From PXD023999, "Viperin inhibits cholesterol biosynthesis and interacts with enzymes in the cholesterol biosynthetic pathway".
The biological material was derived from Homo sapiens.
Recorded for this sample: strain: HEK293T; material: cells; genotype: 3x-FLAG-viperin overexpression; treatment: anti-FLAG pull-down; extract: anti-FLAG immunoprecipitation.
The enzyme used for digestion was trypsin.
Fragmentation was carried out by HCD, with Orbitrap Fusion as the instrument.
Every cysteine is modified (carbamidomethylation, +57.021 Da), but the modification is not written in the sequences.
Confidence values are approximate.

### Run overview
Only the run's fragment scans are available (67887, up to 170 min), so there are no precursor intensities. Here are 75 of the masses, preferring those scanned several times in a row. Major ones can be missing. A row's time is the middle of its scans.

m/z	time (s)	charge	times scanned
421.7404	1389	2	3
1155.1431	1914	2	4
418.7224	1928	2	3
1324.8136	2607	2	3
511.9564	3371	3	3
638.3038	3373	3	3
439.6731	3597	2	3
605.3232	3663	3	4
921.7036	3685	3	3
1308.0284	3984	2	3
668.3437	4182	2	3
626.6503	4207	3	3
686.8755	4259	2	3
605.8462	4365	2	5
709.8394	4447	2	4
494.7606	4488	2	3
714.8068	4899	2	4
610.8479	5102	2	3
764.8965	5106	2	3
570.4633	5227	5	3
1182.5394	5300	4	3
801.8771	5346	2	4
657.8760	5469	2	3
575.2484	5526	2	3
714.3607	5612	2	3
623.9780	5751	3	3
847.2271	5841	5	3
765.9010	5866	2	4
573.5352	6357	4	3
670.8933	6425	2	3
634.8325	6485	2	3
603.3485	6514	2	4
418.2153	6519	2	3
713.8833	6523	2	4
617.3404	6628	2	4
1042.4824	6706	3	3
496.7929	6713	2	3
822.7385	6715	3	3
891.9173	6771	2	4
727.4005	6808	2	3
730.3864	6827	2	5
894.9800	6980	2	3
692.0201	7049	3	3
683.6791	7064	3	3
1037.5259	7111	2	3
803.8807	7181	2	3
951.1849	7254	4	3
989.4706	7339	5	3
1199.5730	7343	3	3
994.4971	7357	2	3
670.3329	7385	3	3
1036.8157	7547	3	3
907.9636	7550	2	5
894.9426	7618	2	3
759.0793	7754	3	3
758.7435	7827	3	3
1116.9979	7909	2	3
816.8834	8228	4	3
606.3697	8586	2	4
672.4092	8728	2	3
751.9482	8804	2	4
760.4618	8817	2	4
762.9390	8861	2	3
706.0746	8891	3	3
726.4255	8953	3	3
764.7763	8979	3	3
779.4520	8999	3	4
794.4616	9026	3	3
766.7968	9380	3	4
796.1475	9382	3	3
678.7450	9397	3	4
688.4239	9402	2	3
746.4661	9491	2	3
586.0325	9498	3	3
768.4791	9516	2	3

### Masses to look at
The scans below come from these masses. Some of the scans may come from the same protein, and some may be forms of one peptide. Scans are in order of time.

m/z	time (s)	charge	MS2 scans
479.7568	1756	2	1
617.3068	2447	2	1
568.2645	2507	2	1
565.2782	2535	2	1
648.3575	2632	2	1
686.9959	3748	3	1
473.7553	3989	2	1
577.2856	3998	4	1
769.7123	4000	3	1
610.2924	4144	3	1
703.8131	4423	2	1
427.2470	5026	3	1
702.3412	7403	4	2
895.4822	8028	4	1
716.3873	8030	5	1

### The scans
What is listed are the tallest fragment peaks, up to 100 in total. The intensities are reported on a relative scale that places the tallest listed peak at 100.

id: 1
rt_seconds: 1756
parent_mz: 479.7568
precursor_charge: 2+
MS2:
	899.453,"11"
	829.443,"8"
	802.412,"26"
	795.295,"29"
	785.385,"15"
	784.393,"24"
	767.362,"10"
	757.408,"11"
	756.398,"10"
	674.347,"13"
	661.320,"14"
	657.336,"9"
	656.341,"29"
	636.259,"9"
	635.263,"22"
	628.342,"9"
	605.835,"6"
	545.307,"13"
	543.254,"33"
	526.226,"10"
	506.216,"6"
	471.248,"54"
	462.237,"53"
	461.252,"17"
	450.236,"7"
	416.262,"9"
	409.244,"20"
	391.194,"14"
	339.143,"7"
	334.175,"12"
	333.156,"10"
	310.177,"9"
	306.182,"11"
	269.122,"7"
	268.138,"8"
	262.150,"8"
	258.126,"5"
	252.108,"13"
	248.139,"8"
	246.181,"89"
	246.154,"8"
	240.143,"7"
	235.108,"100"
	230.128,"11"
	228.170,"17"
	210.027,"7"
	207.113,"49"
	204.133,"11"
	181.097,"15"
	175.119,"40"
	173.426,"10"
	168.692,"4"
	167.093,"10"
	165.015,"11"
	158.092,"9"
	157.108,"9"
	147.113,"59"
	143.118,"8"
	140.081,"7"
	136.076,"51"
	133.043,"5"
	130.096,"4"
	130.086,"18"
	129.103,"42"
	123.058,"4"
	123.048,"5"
Peak annotations: 471.248 -> prec-NH3 2+, 175.119 -> y1, 543.254 -> b4, 656.341 -> b5, 802.412 -> y6, 784.393 -> b6, 785.385 -> y6-NH3, 545.307 -> y4, 674.347 -> y5, 767.362 -> b6-NH3, 526.226 -> b4-NH3, 756.398 -> a6, 158.092 -> y1-NH3, 157.108 -> y1-H2O, 628.342 -> a5, 416.262 -> y3, 268.138 -> b2-NH3
What it could be: {"RQEELQR": "99%"}
From: Cytochrome c oxidase assembly factor 4 homolog, mitochondrial (COA4, Q9NYJ1) (or a close relative)

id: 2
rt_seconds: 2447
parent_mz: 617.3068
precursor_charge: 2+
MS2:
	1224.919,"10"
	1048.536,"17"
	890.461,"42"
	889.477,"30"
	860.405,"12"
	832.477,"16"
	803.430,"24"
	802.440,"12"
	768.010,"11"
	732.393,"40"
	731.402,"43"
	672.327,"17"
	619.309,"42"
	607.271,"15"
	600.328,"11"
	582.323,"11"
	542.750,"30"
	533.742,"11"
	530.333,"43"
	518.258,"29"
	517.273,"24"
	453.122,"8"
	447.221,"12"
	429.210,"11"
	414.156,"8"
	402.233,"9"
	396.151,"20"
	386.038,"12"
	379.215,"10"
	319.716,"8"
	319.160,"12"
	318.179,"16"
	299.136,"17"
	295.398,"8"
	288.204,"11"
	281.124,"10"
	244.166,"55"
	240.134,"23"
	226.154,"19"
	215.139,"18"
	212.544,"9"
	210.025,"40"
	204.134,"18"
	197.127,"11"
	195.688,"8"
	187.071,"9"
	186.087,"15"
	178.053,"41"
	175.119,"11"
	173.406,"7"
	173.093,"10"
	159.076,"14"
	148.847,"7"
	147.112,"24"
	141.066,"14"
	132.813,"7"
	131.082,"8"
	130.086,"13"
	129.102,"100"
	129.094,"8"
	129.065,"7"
Peak annotations: 129.102 -> y1-H2O, 890.461 -> y9, 619.309 -> y6, 732.393 -> y7, 518.258 -> y5, 803.430 -> y8, 147.112 -> y1, 204.134 -> y2, 1048.536 -> y11, 186.087 -> b2, 130.086 -> y1-NH3, 447.221 -> y4, 319.160 -> y3, 429.210 -> y4-H2O, 414.156 -> b5-NH3
What it could be: {"ANGTSALTAQN(+0.98)GK": "90%", "ANGTSALTAQ(+0.98)NGK": "10%"}
From: Nucleolar and coiled-body phosphoprotein 1 (NOLC1, Q14978)

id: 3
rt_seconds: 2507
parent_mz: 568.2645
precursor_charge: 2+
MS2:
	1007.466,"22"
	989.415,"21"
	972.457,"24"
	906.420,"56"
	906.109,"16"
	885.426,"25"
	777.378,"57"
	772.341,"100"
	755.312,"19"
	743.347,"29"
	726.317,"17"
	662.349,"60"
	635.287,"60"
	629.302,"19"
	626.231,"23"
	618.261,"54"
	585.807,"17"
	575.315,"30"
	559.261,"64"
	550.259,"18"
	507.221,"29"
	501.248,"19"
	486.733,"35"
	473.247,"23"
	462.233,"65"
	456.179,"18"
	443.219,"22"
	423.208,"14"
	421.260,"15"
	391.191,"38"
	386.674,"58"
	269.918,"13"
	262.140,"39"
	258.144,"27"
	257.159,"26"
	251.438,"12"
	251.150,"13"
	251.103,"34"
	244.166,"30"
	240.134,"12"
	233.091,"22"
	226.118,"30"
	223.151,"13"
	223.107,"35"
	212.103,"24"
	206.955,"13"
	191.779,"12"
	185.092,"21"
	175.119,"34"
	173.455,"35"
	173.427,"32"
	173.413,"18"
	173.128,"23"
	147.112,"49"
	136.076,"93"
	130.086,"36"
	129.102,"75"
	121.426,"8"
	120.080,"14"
Peak annotations: 772.341 -> y6, 136.076 -> Y immonium, 129.102 -> y1-H2O, 559.261 -> prec-H2O 2+, 635.287 -> y5, 386.674 -> y6 2+, 618.261 -> y5-NH3, 147.112 -> y1, 262.140 -> y2, 130.086 -> y1-NH3, 223.107 -> a2, 486.733 -> y8 2+, 251.103 -> b2, 507.221 -> y4, 743.347 -> b6, 885.426 -> y7, 972.457 -> y8, 443.219 -> y7 2+, 233.091 -> b2-H2O, 989.415 -> b8, 501.248 -> b4, 755.312 -> y6-NH3, 629.302 -> b5, 726.317 -> b6-NH3, 251.150 -> internal LH
What it could be: {"YSLHQNMDK": "99%"}
From: Monoacylglycerol lipase ABHD6 (ABHD6, Q9BV23)

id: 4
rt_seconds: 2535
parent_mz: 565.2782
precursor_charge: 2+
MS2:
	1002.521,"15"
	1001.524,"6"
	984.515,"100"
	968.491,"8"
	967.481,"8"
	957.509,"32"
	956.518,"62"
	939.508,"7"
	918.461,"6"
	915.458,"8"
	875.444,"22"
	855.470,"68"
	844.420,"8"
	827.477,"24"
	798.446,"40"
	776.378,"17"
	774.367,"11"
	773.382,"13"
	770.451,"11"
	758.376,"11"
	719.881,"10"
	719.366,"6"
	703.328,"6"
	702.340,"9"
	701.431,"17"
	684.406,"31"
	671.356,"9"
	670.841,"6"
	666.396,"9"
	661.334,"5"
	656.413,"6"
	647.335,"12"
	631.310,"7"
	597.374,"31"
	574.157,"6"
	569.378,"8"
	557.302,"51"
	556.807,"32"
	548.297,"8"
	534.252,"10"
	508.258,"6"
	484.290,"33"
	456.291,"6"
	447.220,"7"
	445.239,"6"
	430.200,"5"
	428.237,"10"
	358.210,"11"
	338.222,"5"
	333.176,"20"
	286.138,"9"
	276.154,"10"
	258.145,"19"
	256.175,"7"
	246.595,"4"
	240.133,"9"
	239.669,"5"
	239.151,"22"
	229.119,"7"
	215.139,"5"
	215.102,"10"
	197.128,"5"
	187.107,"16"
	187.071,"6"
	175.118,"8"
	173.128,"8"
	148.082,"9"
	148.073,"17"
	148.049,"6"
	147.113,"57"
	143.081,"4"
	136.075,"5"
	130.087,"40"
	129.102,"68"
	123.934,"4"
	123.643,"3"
Peak annotations: 129.102 -> y1-H2O, 147.113 -> y1, 130.087 -> y1-NH3, 258.145 -> a3, 187.107 -> a2, 773.382 -> y8, 358.210 -> y3, 215.102 -> b2, 702.340 -> y7, 286.138 -> b3, 844.420 -> y9, 915.458 -> y10, 631.310 -> y6, 445.239 -> y4
What it could be: {"DVAAAAADSPNK": "99%"}
From: Asparagine synthetase domain-containing protein 1 (ASNSD1, Q9NWL6)

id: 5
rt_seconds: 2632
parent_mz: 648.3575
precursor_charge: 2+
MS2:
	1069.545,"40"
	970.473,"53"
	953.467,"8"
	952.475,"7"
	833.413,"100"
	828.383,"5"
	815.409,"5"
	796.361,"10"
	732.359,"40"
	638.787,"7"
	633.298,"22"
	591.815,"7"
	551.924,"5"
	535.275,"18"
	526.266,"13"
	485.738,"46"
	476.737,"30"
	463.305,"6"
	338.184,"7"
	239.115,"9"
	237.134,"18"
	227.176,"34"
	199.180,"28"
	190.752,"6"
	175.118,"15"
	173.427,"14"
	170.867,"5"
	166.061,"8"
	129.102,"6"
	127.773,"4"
Peak annotations: 833.413 -> y7, 970.473 -> y8, 485.738 -> y8 2+, 1069.545 -> y9, 732.359 -> y6, 227.176 -> b2, 476.737 -> y8-H2O 2+, 199.180 -> a2, 633.298 -> y5, 237.134 -> internal VH, 535.275 -> y9 2+, 175.118 -> y1, 526.266 -> y9-H2O 2+, 239.115 -> internal HT, 952.475 -> y8-H2O, 338.184 -> internal VHT, 591.815 -> y10 2+, 463.305 -> b4, 815.409 -> y7-H2O
What it could be: {"IIVHTVQSQDR": "99%"}
From: Inhibitor of nuclear factor kappa-B kinase subunit alpha (CHUK, O15111)

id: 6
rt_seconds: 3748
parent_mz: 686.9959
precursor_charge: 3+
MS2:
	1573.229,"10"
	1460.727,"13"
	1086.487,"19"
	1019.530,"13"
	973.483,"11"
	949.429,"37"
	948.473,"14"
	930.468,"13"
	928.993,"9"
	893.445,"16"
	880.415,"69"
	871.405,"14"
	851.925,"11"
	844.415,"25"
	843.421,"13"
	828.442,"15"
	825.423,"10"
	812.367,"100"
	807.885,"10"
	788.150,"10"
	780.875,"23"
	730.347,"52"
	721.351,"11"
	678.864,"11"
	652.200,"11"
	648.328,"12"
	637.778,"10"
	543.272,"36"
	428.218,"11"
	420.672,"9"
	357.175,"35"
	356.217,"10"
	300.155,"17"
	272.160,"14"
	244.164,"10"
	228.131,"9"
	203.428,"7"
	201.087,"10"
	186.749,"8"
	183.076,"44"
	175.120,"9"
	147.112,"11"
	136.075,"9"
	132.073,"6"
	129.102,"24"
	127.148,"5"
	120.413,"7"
Peak annotations: 812.367 -> y8, 880.415 -> y17 2+, 730.347 -> y13 2+, 183.076 -> b2-H2O, 949.429 -> y9, 543.272 -> y5, 357.175 -> b4, 780.875 -> y14 2+, 1086.487 -> y10, 300.155 -> b3, 871.405 -> y17-H2O 2+, 272.160 -> a3, 648.328 -> internal PYLHH, 428.218 -> b5, 721.351 -> y13-H2O 2+, 201.087 -> b2, 807.885 -> y15-NH3 2+, 175.120 -> y1, 136.075 -> Y immonium
What it could be: {"(+42.01)-SAVGAATPYLHHPGDSHSGR": "99%"}
From: COMM domain-containing protein 5 (COMMD5, Q9GZQ3)

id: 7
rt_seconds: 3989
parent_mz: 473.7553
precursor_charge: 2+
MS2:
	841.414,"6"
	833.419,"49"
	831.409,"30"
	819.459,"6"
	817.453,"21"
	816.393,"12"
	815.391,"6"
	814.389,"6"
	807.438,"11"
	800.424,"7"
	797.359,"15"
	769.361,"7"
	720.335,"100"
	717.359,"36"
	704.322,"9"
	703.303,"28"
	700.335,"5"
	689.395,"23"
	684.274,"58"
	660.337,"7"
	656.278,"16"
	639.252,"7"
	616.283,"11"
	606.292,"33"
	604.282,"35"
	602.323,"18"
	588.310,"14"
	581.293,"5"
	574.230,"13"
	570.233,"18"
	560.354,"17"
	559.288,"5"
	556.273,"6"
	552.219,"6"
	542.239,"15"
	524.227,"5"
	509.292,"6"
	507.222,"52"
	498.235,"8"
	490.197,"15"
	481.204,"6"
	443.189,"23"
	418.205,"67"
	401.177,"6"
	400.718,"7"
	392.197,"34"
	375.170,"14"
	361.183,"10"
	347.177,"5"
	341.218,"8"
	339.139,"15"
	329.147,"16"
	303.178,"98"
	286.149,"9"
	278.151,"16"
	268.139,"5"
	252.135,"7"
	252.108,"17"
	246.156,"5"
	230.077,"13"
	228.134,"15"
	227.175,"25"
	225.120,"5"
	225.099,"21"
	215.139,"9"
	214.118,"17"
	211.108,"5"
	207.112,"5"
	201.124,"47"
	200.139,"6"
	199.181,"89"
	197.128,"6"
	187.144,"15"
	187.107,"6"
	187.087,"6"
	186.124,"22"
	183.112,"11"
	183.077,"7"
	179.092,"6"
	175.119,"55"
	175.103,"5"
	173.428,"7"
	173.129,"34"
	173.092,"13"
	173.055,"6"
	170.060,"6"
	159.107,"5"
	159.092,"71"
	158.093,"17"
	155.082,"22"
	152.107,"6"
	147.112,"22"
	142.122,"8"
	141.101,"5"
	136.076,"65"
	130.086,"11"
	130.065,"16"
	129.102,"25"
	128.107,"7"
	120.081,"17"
Peak annotations: 720.335 -> y6, 199.181 -> a2, 507.222 -> y4, 833.419 -> y7, 392.197 -> y3, 606.292 -> y5, 703.303 -> y6-NH3, 227.175 -> b2, 129.102 -> y1-H2O, 443.189 -> internal NVDN, 147.112 -> y1, 329.147 -> internal NVD, 278.151 -> y2, 490.197 -> y4-NH3, 375.170 -> y3-NH3, 816.393 -> y7-NH3, 130.086 -> y1-NH3, 341.218 -> b3
What it could be: {"ILNVDNMK": "99%"}
From: TBC1 domain family member 15 (TBC1D15, Q8TC07)

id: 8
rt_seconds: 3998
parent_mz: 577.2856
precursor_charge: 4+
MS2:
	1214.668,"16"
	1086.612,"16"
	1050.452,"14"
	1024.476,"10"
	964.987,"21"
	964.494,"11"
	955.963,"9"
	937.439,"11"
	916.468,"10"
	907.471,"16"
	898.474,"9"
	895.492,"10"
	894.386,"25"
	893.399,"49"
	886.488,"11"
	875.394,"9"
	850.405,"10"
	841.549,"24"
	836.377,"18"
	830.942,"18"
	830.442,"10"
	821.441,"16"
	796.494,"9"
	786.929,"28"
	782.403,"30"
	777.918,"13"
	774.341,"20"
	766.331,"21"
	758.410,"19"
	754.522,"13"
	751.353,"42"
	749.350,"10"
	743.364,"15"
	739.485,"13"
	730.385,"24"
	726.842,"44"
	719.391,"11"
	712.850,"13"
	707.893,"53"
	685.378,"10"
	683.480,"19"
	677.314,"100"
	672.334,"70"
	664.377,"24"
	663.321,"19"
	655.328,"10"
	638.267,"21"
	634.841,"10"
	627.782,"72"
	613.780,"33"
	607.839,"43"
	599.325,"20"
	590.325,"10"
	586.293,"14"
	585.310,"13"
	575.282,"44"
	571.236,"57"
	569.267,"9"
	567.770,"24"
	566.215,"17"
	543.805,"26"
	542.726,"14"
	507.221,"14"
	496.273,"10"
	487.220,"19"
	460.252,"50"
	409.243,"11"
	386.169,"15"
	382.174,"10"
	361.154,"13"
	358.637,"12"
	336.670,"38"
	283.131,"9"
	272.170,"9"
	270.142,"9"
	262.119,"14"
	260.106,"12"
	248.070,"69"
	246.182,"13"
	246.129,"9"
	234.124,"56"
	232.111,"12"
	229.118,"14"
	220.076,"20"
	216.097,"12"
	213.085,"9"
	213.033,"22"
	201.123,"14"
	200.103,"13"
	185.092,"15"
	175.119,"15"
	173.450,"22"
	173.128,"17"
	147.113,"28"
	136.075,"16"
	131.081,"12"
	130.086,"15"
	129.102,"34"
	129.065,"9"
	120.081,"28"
Peak annotations: 248.070 -> b2, 707.893 -> y12 2+, 607.839 -> y10 2+, 129.102 -> y1-H2O, 147.113 -> y1, 786.929 -> y14 2+, 543.805 -> y9 2+, 730.385 -> y6, 664.377 -> y11 2+, 964.987 -> y18-NH3 2+, 220.076 -> a2, 599.325 -> y10-NH3 2+, 758.410 -> y13 2+, 830.942 -> y15 2+ isotope, 821.441 -> y15-H2O 2+, 907.471 -> y17-NH3 2+, 1086.612 -> y9, 136.075 -> Y immonium, 1214.668 -> y10, 130.086 -> y1-NH3, 777.918 -> y14-H2O 2+, 246.182 -> y2, 361.154 -> b3, 964.494 -> y18-H2O 2+, 409.243 -> y3, 886.488 -> y7, 830.442 -> y15 2+, 496.273 -> y4
What it could be: {"SCIDGNSGTSIQSLRPHSYVK": "99%"}
From: 1-acylglycerol-3-phosphate O-acyltransferase ABHD5 (ABHD5, Q8WTS1)

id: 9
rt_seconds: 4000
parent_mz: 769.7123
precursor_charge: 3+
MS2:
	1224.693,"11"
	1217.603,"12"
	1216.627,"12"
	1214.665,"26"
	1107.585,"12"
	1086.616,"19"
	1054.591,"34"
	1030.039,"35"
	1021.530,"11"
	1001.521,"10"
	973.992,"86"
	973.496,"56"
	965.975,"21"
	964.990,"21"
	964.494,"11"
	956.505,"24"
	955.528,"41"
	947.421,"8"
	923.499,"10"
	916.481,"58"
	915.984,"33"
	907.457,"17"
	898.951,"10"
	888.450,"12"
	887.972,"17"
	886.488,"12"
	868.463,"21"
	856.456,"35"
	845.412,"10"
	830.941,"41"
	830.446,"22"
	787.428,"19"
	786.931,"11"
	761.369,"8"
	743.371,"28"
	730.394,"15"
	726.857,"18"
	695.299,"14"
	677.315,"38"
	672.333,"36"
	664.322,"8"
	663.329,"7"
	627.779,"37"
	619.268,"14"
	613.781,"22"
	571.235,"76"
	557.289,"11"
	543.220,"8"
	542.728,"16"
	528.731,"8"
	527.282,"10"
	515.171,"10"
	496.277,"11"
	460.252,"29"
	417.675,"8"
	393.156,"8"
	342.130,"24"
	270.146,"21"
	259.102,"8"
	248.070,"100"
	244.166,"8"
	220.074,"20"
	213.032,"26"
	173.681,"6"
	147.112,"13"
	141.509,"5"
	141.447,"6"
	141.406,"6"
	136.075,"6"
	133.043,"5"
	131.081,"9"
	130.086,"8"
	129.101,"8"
Peak annotations: 248.070 -> b2, 973.992 -> y18 2+ isotope, 916.481 -> y17 2+ isotope, 973.496 -> y18 2+, 830.941 -> y15 2+ isotope, 1030.039 -> y19 2+, 915.984 -> y17 2+, 1214.665 -> y10, 830.446 -> y15 2+, 868.463 -> y7-H2O, 964.990 -> y18-NH3 2+, 220.074 -> a2, 787.428 -> y14 2+ isotope, 1086.616 -> y9, 907.457 -> y17-NH3 2+, 730.394 -> y6, 147.112 -> y1, 886.488 -> y7, 496.277 -> y4, 786.931 -> y14 2+, 1021.530 -> y19-NH3 2+, 964.494 -> y18-H2O 2+, 259.102 -> internal GNS, 129.101 -> y1-H2O, 130.086 -> y1-NH3, 136.075 -> Y immonium, 133.043 -> C(cam) immonium
What it could be: {"SCIDGNSGTSIQSLRPHSYVK with an M+1 precursor": "99%"}
From: 1-acylglycerol-3-phosphate O-acyltransferase ABHD5 (ABHD5, Q8WTS1)

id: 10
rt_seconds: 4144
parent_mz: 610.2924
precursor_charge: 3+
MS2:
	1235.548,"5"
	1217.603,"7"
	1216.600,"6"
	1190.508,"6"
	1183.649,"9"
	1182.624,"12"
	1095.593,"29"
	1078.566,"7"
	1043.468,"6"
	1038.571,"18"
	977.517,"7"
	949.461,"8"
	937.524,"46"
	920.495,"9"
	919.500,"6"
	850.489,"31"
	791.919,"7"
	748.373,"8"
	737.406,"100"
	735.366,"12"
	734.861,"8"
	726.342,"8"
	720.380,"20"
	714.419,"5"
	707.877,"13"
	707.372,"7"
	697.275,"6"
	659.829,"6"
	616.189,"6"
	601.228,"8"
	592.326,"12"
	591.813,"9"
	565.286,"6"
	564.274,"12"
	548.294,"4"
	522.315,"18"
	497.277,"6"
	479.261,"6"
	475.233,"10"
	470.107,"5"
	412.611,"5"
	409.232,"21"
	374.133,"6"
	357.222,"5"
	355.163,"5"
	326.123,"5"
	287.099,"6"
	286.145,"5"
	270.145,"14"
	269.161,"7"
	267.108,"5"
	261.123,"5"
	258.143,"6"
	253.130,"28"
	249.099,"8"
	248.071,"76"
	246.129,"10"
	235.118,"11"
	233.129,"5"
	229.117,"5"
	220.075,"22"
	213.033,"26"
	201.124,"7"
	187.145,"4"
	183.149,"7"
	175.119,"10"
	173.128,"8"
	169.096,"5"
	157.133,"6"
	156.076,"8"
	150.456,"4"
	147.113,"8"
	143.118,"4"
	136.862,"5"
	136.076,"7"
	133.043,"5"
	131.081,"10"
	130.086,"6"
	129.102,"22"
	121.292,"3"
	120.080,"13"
Compared with scan 8, this peptide measures about 477.26 Da lighter. Shared peaks include scan 8's b2. Moved by the same mass, divided by the ion's charge: scan 8's y6 to 253.130 (y2 here), y7 to 409.232 (y3 here), y10 to 737.406 (y6 here), y14 2+ to 548.294 (y10 2+ here), y15 2+ to 591.813 (y11 2+ here).
Peak annotations: 737.406 -> y6, 248.071 -> b2, 937.524 -> y8, 850.489 -> y7, 1095.593 -> y10, 253.130 -> y2, 220.075 -> a2, 409.232 -> y3, 720.380 -> y6-NH3, 522.315 -> y4, 1038.571 -> y9, 735.366 -> y14 2+ isotope, 1182.624 -> y11, 592.326 -> y5-NH3, 235.118 -> y2-H2O, 591.813 -> y11 2+, 920.495 -> y8-NH3, 734.861 -> y14 2+, 156.076 -> y1, 173.128 -> internal SI-CO, 726.342 -> y14-NH3 2+, 201.124 -> internal SI, 1078.566 -> y10-NH3, 374.133 -> internal DGNS, 287.099 -> internal DGN, 133.043 -> C(cam) immonium, 357.222 -> internal SLR, 229.117 -> internal ID, 548.294 -> y10 2+
What it could be: {"SCIDGNSGTSIQSLRPH": "99%"}
From: 1-acylglycerol-3-phosphate O-acyltransferase ABHD5 (ABHD5, Q8WTS1)

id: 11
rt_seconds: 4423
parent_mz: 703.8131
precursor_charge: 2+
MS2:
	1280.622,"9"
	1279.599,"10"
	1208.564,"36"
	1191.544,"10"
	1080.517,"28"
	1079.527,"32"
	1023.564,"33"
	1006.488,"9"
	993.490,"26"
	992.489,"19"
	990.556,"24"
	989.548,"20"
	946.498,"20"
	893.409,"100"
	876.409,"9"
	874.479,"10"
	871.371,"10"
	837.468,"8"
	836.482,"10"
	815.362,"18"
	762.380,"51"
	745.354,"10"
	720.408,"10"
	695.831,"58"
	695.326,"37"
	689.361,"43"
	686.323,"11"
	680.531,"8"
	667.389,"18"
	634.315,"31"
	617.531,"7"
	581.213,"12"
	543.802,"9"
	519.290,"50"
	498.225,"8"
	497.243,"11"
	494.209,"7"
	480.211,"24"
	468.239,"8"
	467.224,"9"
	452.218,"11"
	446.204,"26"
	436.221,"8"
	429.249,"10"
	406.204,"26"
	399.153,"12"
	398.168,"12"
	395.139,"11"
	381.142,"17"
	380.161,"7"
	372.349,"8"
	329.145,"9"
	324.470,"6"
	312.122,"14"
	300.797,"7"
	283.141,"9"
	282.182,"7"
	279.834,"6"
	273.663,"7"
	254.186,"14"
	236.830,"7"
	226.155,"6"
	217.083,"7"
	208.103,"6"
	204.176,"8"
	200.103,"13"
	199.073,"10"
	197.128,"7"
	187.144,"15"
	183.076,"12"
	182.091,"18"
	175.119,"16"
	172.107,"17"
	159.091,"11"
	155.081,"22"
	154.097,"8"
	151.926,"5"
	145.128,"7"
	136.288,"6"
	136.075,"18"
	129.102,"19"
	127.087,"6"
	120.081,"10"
Peak annotations: 762.380 -> y7, 519.290 -> y5, 634.315 -> y6, 406.204 -> y4, 446.204 -> y8-H2O 2+, 480.211 -> b5-H2O, 155.081 -> a2, 381.142 -> b4-H2O, 175.119 -> y1, 312.122 -> b3, 183.076 -> b2, 399.153 -> b4, 745.354 -> y7-NH3, 498.225 -> b5
What it could be: {"(-17.03)-QAESVM(+15.99)QDLGSSR": "99%"}
From: E3 ubiquitin-protein ligase TRIP12 (TRIP12, Q14669)

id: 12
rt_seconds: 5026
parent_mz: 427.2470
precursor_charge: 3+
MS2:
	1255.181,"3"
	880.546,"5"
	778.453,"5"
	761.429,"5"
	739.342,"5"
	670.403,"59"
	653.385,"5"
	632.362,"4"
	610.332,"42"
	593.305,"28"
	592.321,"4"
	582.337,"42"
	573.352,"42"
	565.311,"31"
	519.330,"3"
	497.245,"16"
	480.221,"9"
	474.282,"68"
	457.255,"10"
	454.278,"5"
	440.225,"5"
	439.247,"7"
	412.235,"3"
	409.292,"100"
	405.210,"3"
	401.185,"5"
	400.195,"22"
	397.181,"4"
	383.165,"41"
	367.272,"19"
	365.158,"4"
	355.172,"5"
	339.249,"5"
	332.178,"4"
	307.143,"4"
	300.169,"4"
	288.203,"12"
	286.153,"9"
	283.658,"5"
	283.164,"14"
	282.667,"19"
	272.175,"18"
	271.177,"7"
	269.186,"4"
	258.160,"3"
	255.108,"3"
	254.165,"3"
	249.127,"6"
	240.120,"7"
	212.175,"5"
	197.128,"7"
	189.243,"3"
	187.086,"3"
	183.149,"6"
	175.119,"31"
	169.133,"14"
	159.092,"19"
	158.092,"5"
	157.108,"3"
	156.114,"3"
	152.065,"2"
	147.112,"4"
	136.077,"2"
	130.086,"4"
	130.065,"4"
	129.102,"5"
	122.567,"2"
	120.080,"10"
Peak annotations: 474.282 -> y3, 670.403 -> y5, 610.332 -> b5, 582.337 -> a5, 573.352 -> y4, 383.165 -> b3-NH3, 175.119 -> y1, 593.305 -> b5-NH3, 400.195 -> b3, 159.092 -> W immonium, 272.175 -> internal WI-CO, 497.245 -> b4, 169.133 -> internal PV-CO, 288.203 -> y2, 457.255 -> y3-NH3, 480.221 -> b4-NH3, 286.153 -> internal VW, 240.120 -> b4-H2O 2+, 271.177 -> y2-NH3, 197.128 -> internal PV, 249.127 -> b4 2+, 158.092 -> y1-NH3, 880.546 -> y7, 300.169 -> internal WI, 592.321 -> b5-H2O, 157.108 -> y1-H2O, 258.160 -> internal VW-CO
What it could be: {"QDRPIPVWIR": "99%"}
From: 1-acylglycerol-3-phosphate O-acyltransferase ABHD5 (ABHD5, Q8WTS1)

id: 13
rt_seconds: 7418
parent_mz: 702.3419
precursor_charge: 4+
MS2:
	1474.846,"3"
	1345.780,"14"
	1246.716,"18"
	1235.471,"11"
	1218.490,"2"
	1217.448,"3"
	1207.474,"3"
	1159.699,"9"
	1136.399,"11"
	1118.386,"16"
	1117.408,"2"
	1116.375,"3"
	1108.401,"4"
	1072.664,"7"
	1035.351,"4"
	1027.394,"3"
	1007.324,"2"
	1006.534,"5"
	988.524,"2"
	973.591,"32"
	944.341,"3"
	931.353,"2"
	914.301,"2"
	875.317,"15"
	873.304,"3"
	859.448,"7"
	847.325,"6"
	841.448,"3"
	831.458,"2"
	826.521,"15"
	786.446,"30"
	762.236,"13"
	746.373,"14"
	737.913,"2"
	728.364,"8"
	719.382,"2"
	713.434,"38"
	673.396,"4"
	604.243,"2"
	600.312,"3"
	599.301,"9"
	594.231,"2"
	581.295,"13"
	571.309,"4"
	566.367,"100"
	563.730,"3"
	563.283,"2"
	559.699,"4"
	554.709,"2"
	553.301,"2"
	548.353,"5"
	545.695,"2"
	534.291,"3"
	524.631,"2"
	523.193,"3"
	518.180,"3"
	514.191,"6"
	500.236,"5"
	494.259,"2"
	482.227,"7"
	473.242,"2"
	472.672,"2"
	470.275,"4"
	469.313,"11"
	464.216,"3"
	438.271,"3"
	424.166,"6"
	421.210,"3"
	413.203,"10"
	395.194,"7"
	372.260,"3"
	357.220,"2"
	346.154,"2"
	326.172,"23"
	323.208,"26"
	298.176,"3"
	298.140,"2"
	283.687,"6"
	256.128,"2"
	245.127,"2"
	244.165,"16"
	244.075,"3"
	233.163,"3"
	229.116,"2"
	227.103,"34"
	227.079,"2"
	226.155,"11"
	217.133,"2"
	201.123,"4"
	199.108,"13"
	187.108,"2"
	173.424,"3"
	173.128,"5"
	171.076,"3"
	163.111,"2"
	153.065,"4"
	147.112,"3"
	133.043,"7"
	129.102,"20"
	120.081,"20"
Peak annotations: none made
What it could be: no peptide assigned

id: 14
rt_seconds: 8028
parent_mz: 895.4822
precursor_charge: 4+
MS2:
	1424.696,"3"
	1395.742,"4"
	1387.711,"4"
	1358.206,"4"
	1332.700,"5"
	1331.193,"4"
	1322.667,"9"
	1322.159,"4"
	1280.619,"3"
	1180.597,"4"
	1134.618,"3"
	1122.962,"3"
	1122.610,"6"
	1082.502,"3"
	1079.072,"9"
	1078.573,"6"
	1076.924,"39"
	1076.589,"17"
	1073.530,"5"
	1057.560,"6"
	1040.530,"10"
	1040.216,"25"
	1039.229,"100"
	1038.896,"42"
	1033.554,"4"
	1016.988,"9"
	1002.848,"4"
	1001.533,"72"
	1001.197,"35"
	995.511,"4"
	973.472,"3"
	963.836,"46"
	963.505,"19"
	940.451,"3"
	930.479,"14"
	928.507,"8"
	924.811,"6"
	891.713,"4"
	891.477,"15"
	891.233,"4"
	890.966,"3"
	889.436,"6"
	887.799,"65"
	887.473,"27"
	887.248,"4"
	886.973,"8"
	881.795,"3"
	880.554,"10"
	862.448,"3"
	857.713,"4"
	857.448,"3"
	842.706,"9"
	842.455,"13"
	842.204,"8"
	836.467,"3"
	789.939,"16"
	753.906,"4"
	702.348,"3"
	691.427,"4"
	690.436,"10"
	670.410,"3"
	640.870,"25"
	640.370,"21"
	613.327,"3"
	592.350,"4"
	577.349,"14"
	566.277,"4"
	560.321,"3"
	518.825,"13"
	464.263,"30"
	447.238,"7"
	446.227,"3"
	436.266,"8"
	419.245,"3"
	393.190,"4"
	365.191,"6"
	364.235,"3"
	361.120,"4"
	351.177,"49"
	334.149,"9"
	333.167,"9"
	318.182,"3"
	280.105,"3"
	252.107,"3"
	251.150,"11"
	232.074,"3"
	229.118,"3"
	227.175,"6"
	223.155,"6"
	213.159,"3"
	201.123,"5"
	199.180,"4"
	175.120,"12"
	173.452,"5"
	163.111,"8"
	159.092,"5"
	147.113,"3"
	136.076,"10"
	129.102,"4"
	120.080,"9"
Peak annotations: 1039.229 -> y26 3+ isotope, 1001.533 -> y25 3+ isotope, 887.799 -> y22 3+ isotope, 351.177 -> b3, 963.836 -> y24 3+ isotope, 1038.896 -> y26 3+, 1076.924 -> y27 3+ isotope, 1001.197 -> y25 3+, 464.263 -> b4, 887.473 -> y22 3+, 640.870 -> y10 2+ isotope, 640.370 -> y10 2+, 963.505 -> y24 3+, 1076.589 -> y27 3+, 789.939 -> y13 2+, 577.349 -> b5, 930.479 -> y23 3+, 518.825 -> y8 2+, 175.120 -> y1, 690.436 -> b6, 880.554 -> y7, 333.167 -> b3-H2O, 334.149 -> b3-NH3, 120.080 -> F immonium, 1079.072 -> y18-NH3 2+ isotope, 886.973 -> y15-H2O 2+, 436.266 -> a4, 447.238 -> b4-NH3, 1078.573 -> y18-NH3 2+, 159.092 -> W immonium, 364.235 -> internal HLI, 670.410 -> y5, 560.321 -> b5-NH3
What it could be: {"VNHLILVEPWGFPERPDLADQDRPIPVWIR with an M+1 precursor": "90%"}
From: 1-acylglycerol-3-phosphate O-acyltransferase ABHD5 (ABHD5, Q8WTS1)

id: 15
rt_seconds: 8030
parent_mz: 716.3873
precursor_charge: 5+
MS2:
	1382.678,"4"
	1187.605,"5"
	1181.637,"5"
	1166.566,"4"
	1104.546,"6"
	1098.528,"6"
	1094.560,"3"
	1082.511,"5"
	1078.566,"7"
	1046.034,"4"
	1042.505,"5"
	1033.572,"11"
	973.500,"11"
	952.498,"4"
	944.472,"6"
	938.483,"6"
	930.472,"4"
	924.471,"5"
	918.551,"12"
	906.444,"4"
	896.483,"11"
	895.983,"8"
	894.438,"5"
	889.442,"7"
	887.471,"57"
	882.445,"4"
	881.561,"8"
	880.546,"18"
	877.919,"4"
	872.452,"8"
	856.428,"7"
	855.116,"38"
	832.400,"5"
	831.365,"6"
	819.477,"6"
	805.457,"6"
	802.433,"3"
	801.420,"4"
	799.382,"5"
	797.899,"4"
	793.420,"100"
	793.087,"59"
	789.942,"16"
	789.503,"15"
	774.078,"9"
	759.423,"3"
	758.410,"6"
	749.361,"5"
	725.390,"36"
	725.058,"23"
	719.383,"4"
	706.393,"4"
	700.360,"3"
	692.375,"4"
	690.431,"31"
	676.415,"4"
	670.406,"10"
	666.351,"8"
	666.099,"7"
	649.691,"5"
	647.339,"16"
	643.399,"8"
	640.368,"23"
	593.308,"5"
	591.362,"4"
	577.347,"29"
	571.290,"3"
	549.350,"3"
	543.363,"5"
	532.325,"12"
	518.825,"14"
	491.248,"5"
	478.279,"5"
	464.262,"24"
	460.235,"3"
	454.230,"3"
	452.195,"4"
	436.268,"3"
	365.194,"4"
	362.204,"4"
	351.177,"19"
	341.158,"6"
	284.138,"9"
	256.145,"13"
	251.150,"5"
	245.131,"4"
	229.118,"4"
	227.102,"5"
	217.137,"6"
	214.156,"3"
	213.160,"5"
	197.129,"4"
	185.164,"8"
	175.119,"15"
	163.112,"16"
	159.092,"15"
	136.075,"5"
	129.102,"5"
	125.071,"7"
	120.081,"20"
Against scan 12, the neutral mass is about 2298.18 Da heavier. Recurring here: that scan's y1, y5 and y7.
Peak annotations: 793.420 -> y20 3+ isotope, 793.087 -> y20 3+, 887.471 -> y22 3+, 855.116 -> y21 3+, 725.390 -> y18 3+ isotope, 690.431 -> b6, 577.347 -> b5, 464.262 -> b4, 640.368 -> y10 2+, 725.058 -> y18 3+, 120.081 -> F immonium, 351.177 -> b3, 880.546 -> y7, 789.942 -> y13 2+, 175.119 -> y1, 159.092 -> W immonium, 789.503 -> b7, 518.825 -> y8 2+, 256.145 -> internal PW-CO, 918.551 -> b8, 896.483 -> y15 2+ isotope, 670.406 -> y5, 284.138 -> internal PW, 774.078 -> y19 3+, 185.164 -> internal LV-CO, 895.983 -> y15 2+, 1078.566 -> y18-NH3 2+, 478.279 -> internal NHLI, 227.102 -> internal EP, 213.160 -> internal LV, 251.150 -> internal HL, 649.691 -> y16 3+, 197.129 -> internal PV, 365.194 -> internal NHL, 930.472 -> y23 3+, 229.118 -> internal VE, 245.131 -> internal FP, 436.268 -> a4, 549.350 -> a5
What it could be: {"VNHLILVEPWGFPERPDLADQDRPIPVWIR": "99%"}
From: 1-acylglycerol-3-phosphate O-acyltransferase ABHD5 (ABHD5, Q8WTS1)

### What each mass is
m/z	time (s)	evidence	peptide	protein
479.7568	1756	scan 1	RQEELQR	COA4 (or a close relative)
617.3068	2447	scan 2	ANGTSALTAQN(+0.98)GK (site uncertain)	NOLC1
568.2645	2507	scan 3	YSLHQNMDK	ABHD6
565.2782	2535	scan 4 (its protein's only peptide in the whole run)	DVAAAAADSPNK	ASNSD1 (rests on one peptide)
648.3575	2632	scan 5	IIVHTVQSQDR	CHUK
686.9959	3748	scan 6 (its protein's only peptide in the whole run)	(+42.01)-SAVGAATPYLHHPGDSHSGR	COMMD5 (rests on one peptide)
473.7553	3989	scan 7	ILNVDNMK	TBC1D15
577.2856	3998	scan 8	SCIDGNSGTSIQSLRPHSYVK	ABHD5
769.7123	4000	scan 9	SCIDGNSGTSIQSLRPHSYVK with an M+1 precursor	ABHD5
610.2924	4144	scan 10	SCIDGNSGTSIQSLRPH	ABHD5
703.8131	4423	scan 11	(-17.03)-QAESVM(+15.99)QDLGSSR	TRIP12
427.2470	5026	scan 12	QDRPIPVWIR	ABHD5
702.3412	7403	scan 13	no label	-
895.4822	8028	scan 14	VNHLILVEPWGFPERPDLADQDRPIPVWIR with an M+1 precursor	ABHD5
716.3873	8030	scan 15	VNHLILVEPWGFPERPDLADQDRPIPVWIR	ABHD5

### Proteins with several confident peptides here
- Scans 8, 9, 10, 12, 14 and 15: 4 peptides of 1-acylglycerol-3-phosphate O-acyltransferase ABHD5 (ABHD5, Q8WTS1). These scans cover residues 170-199 and 298-318 of its 349 residues.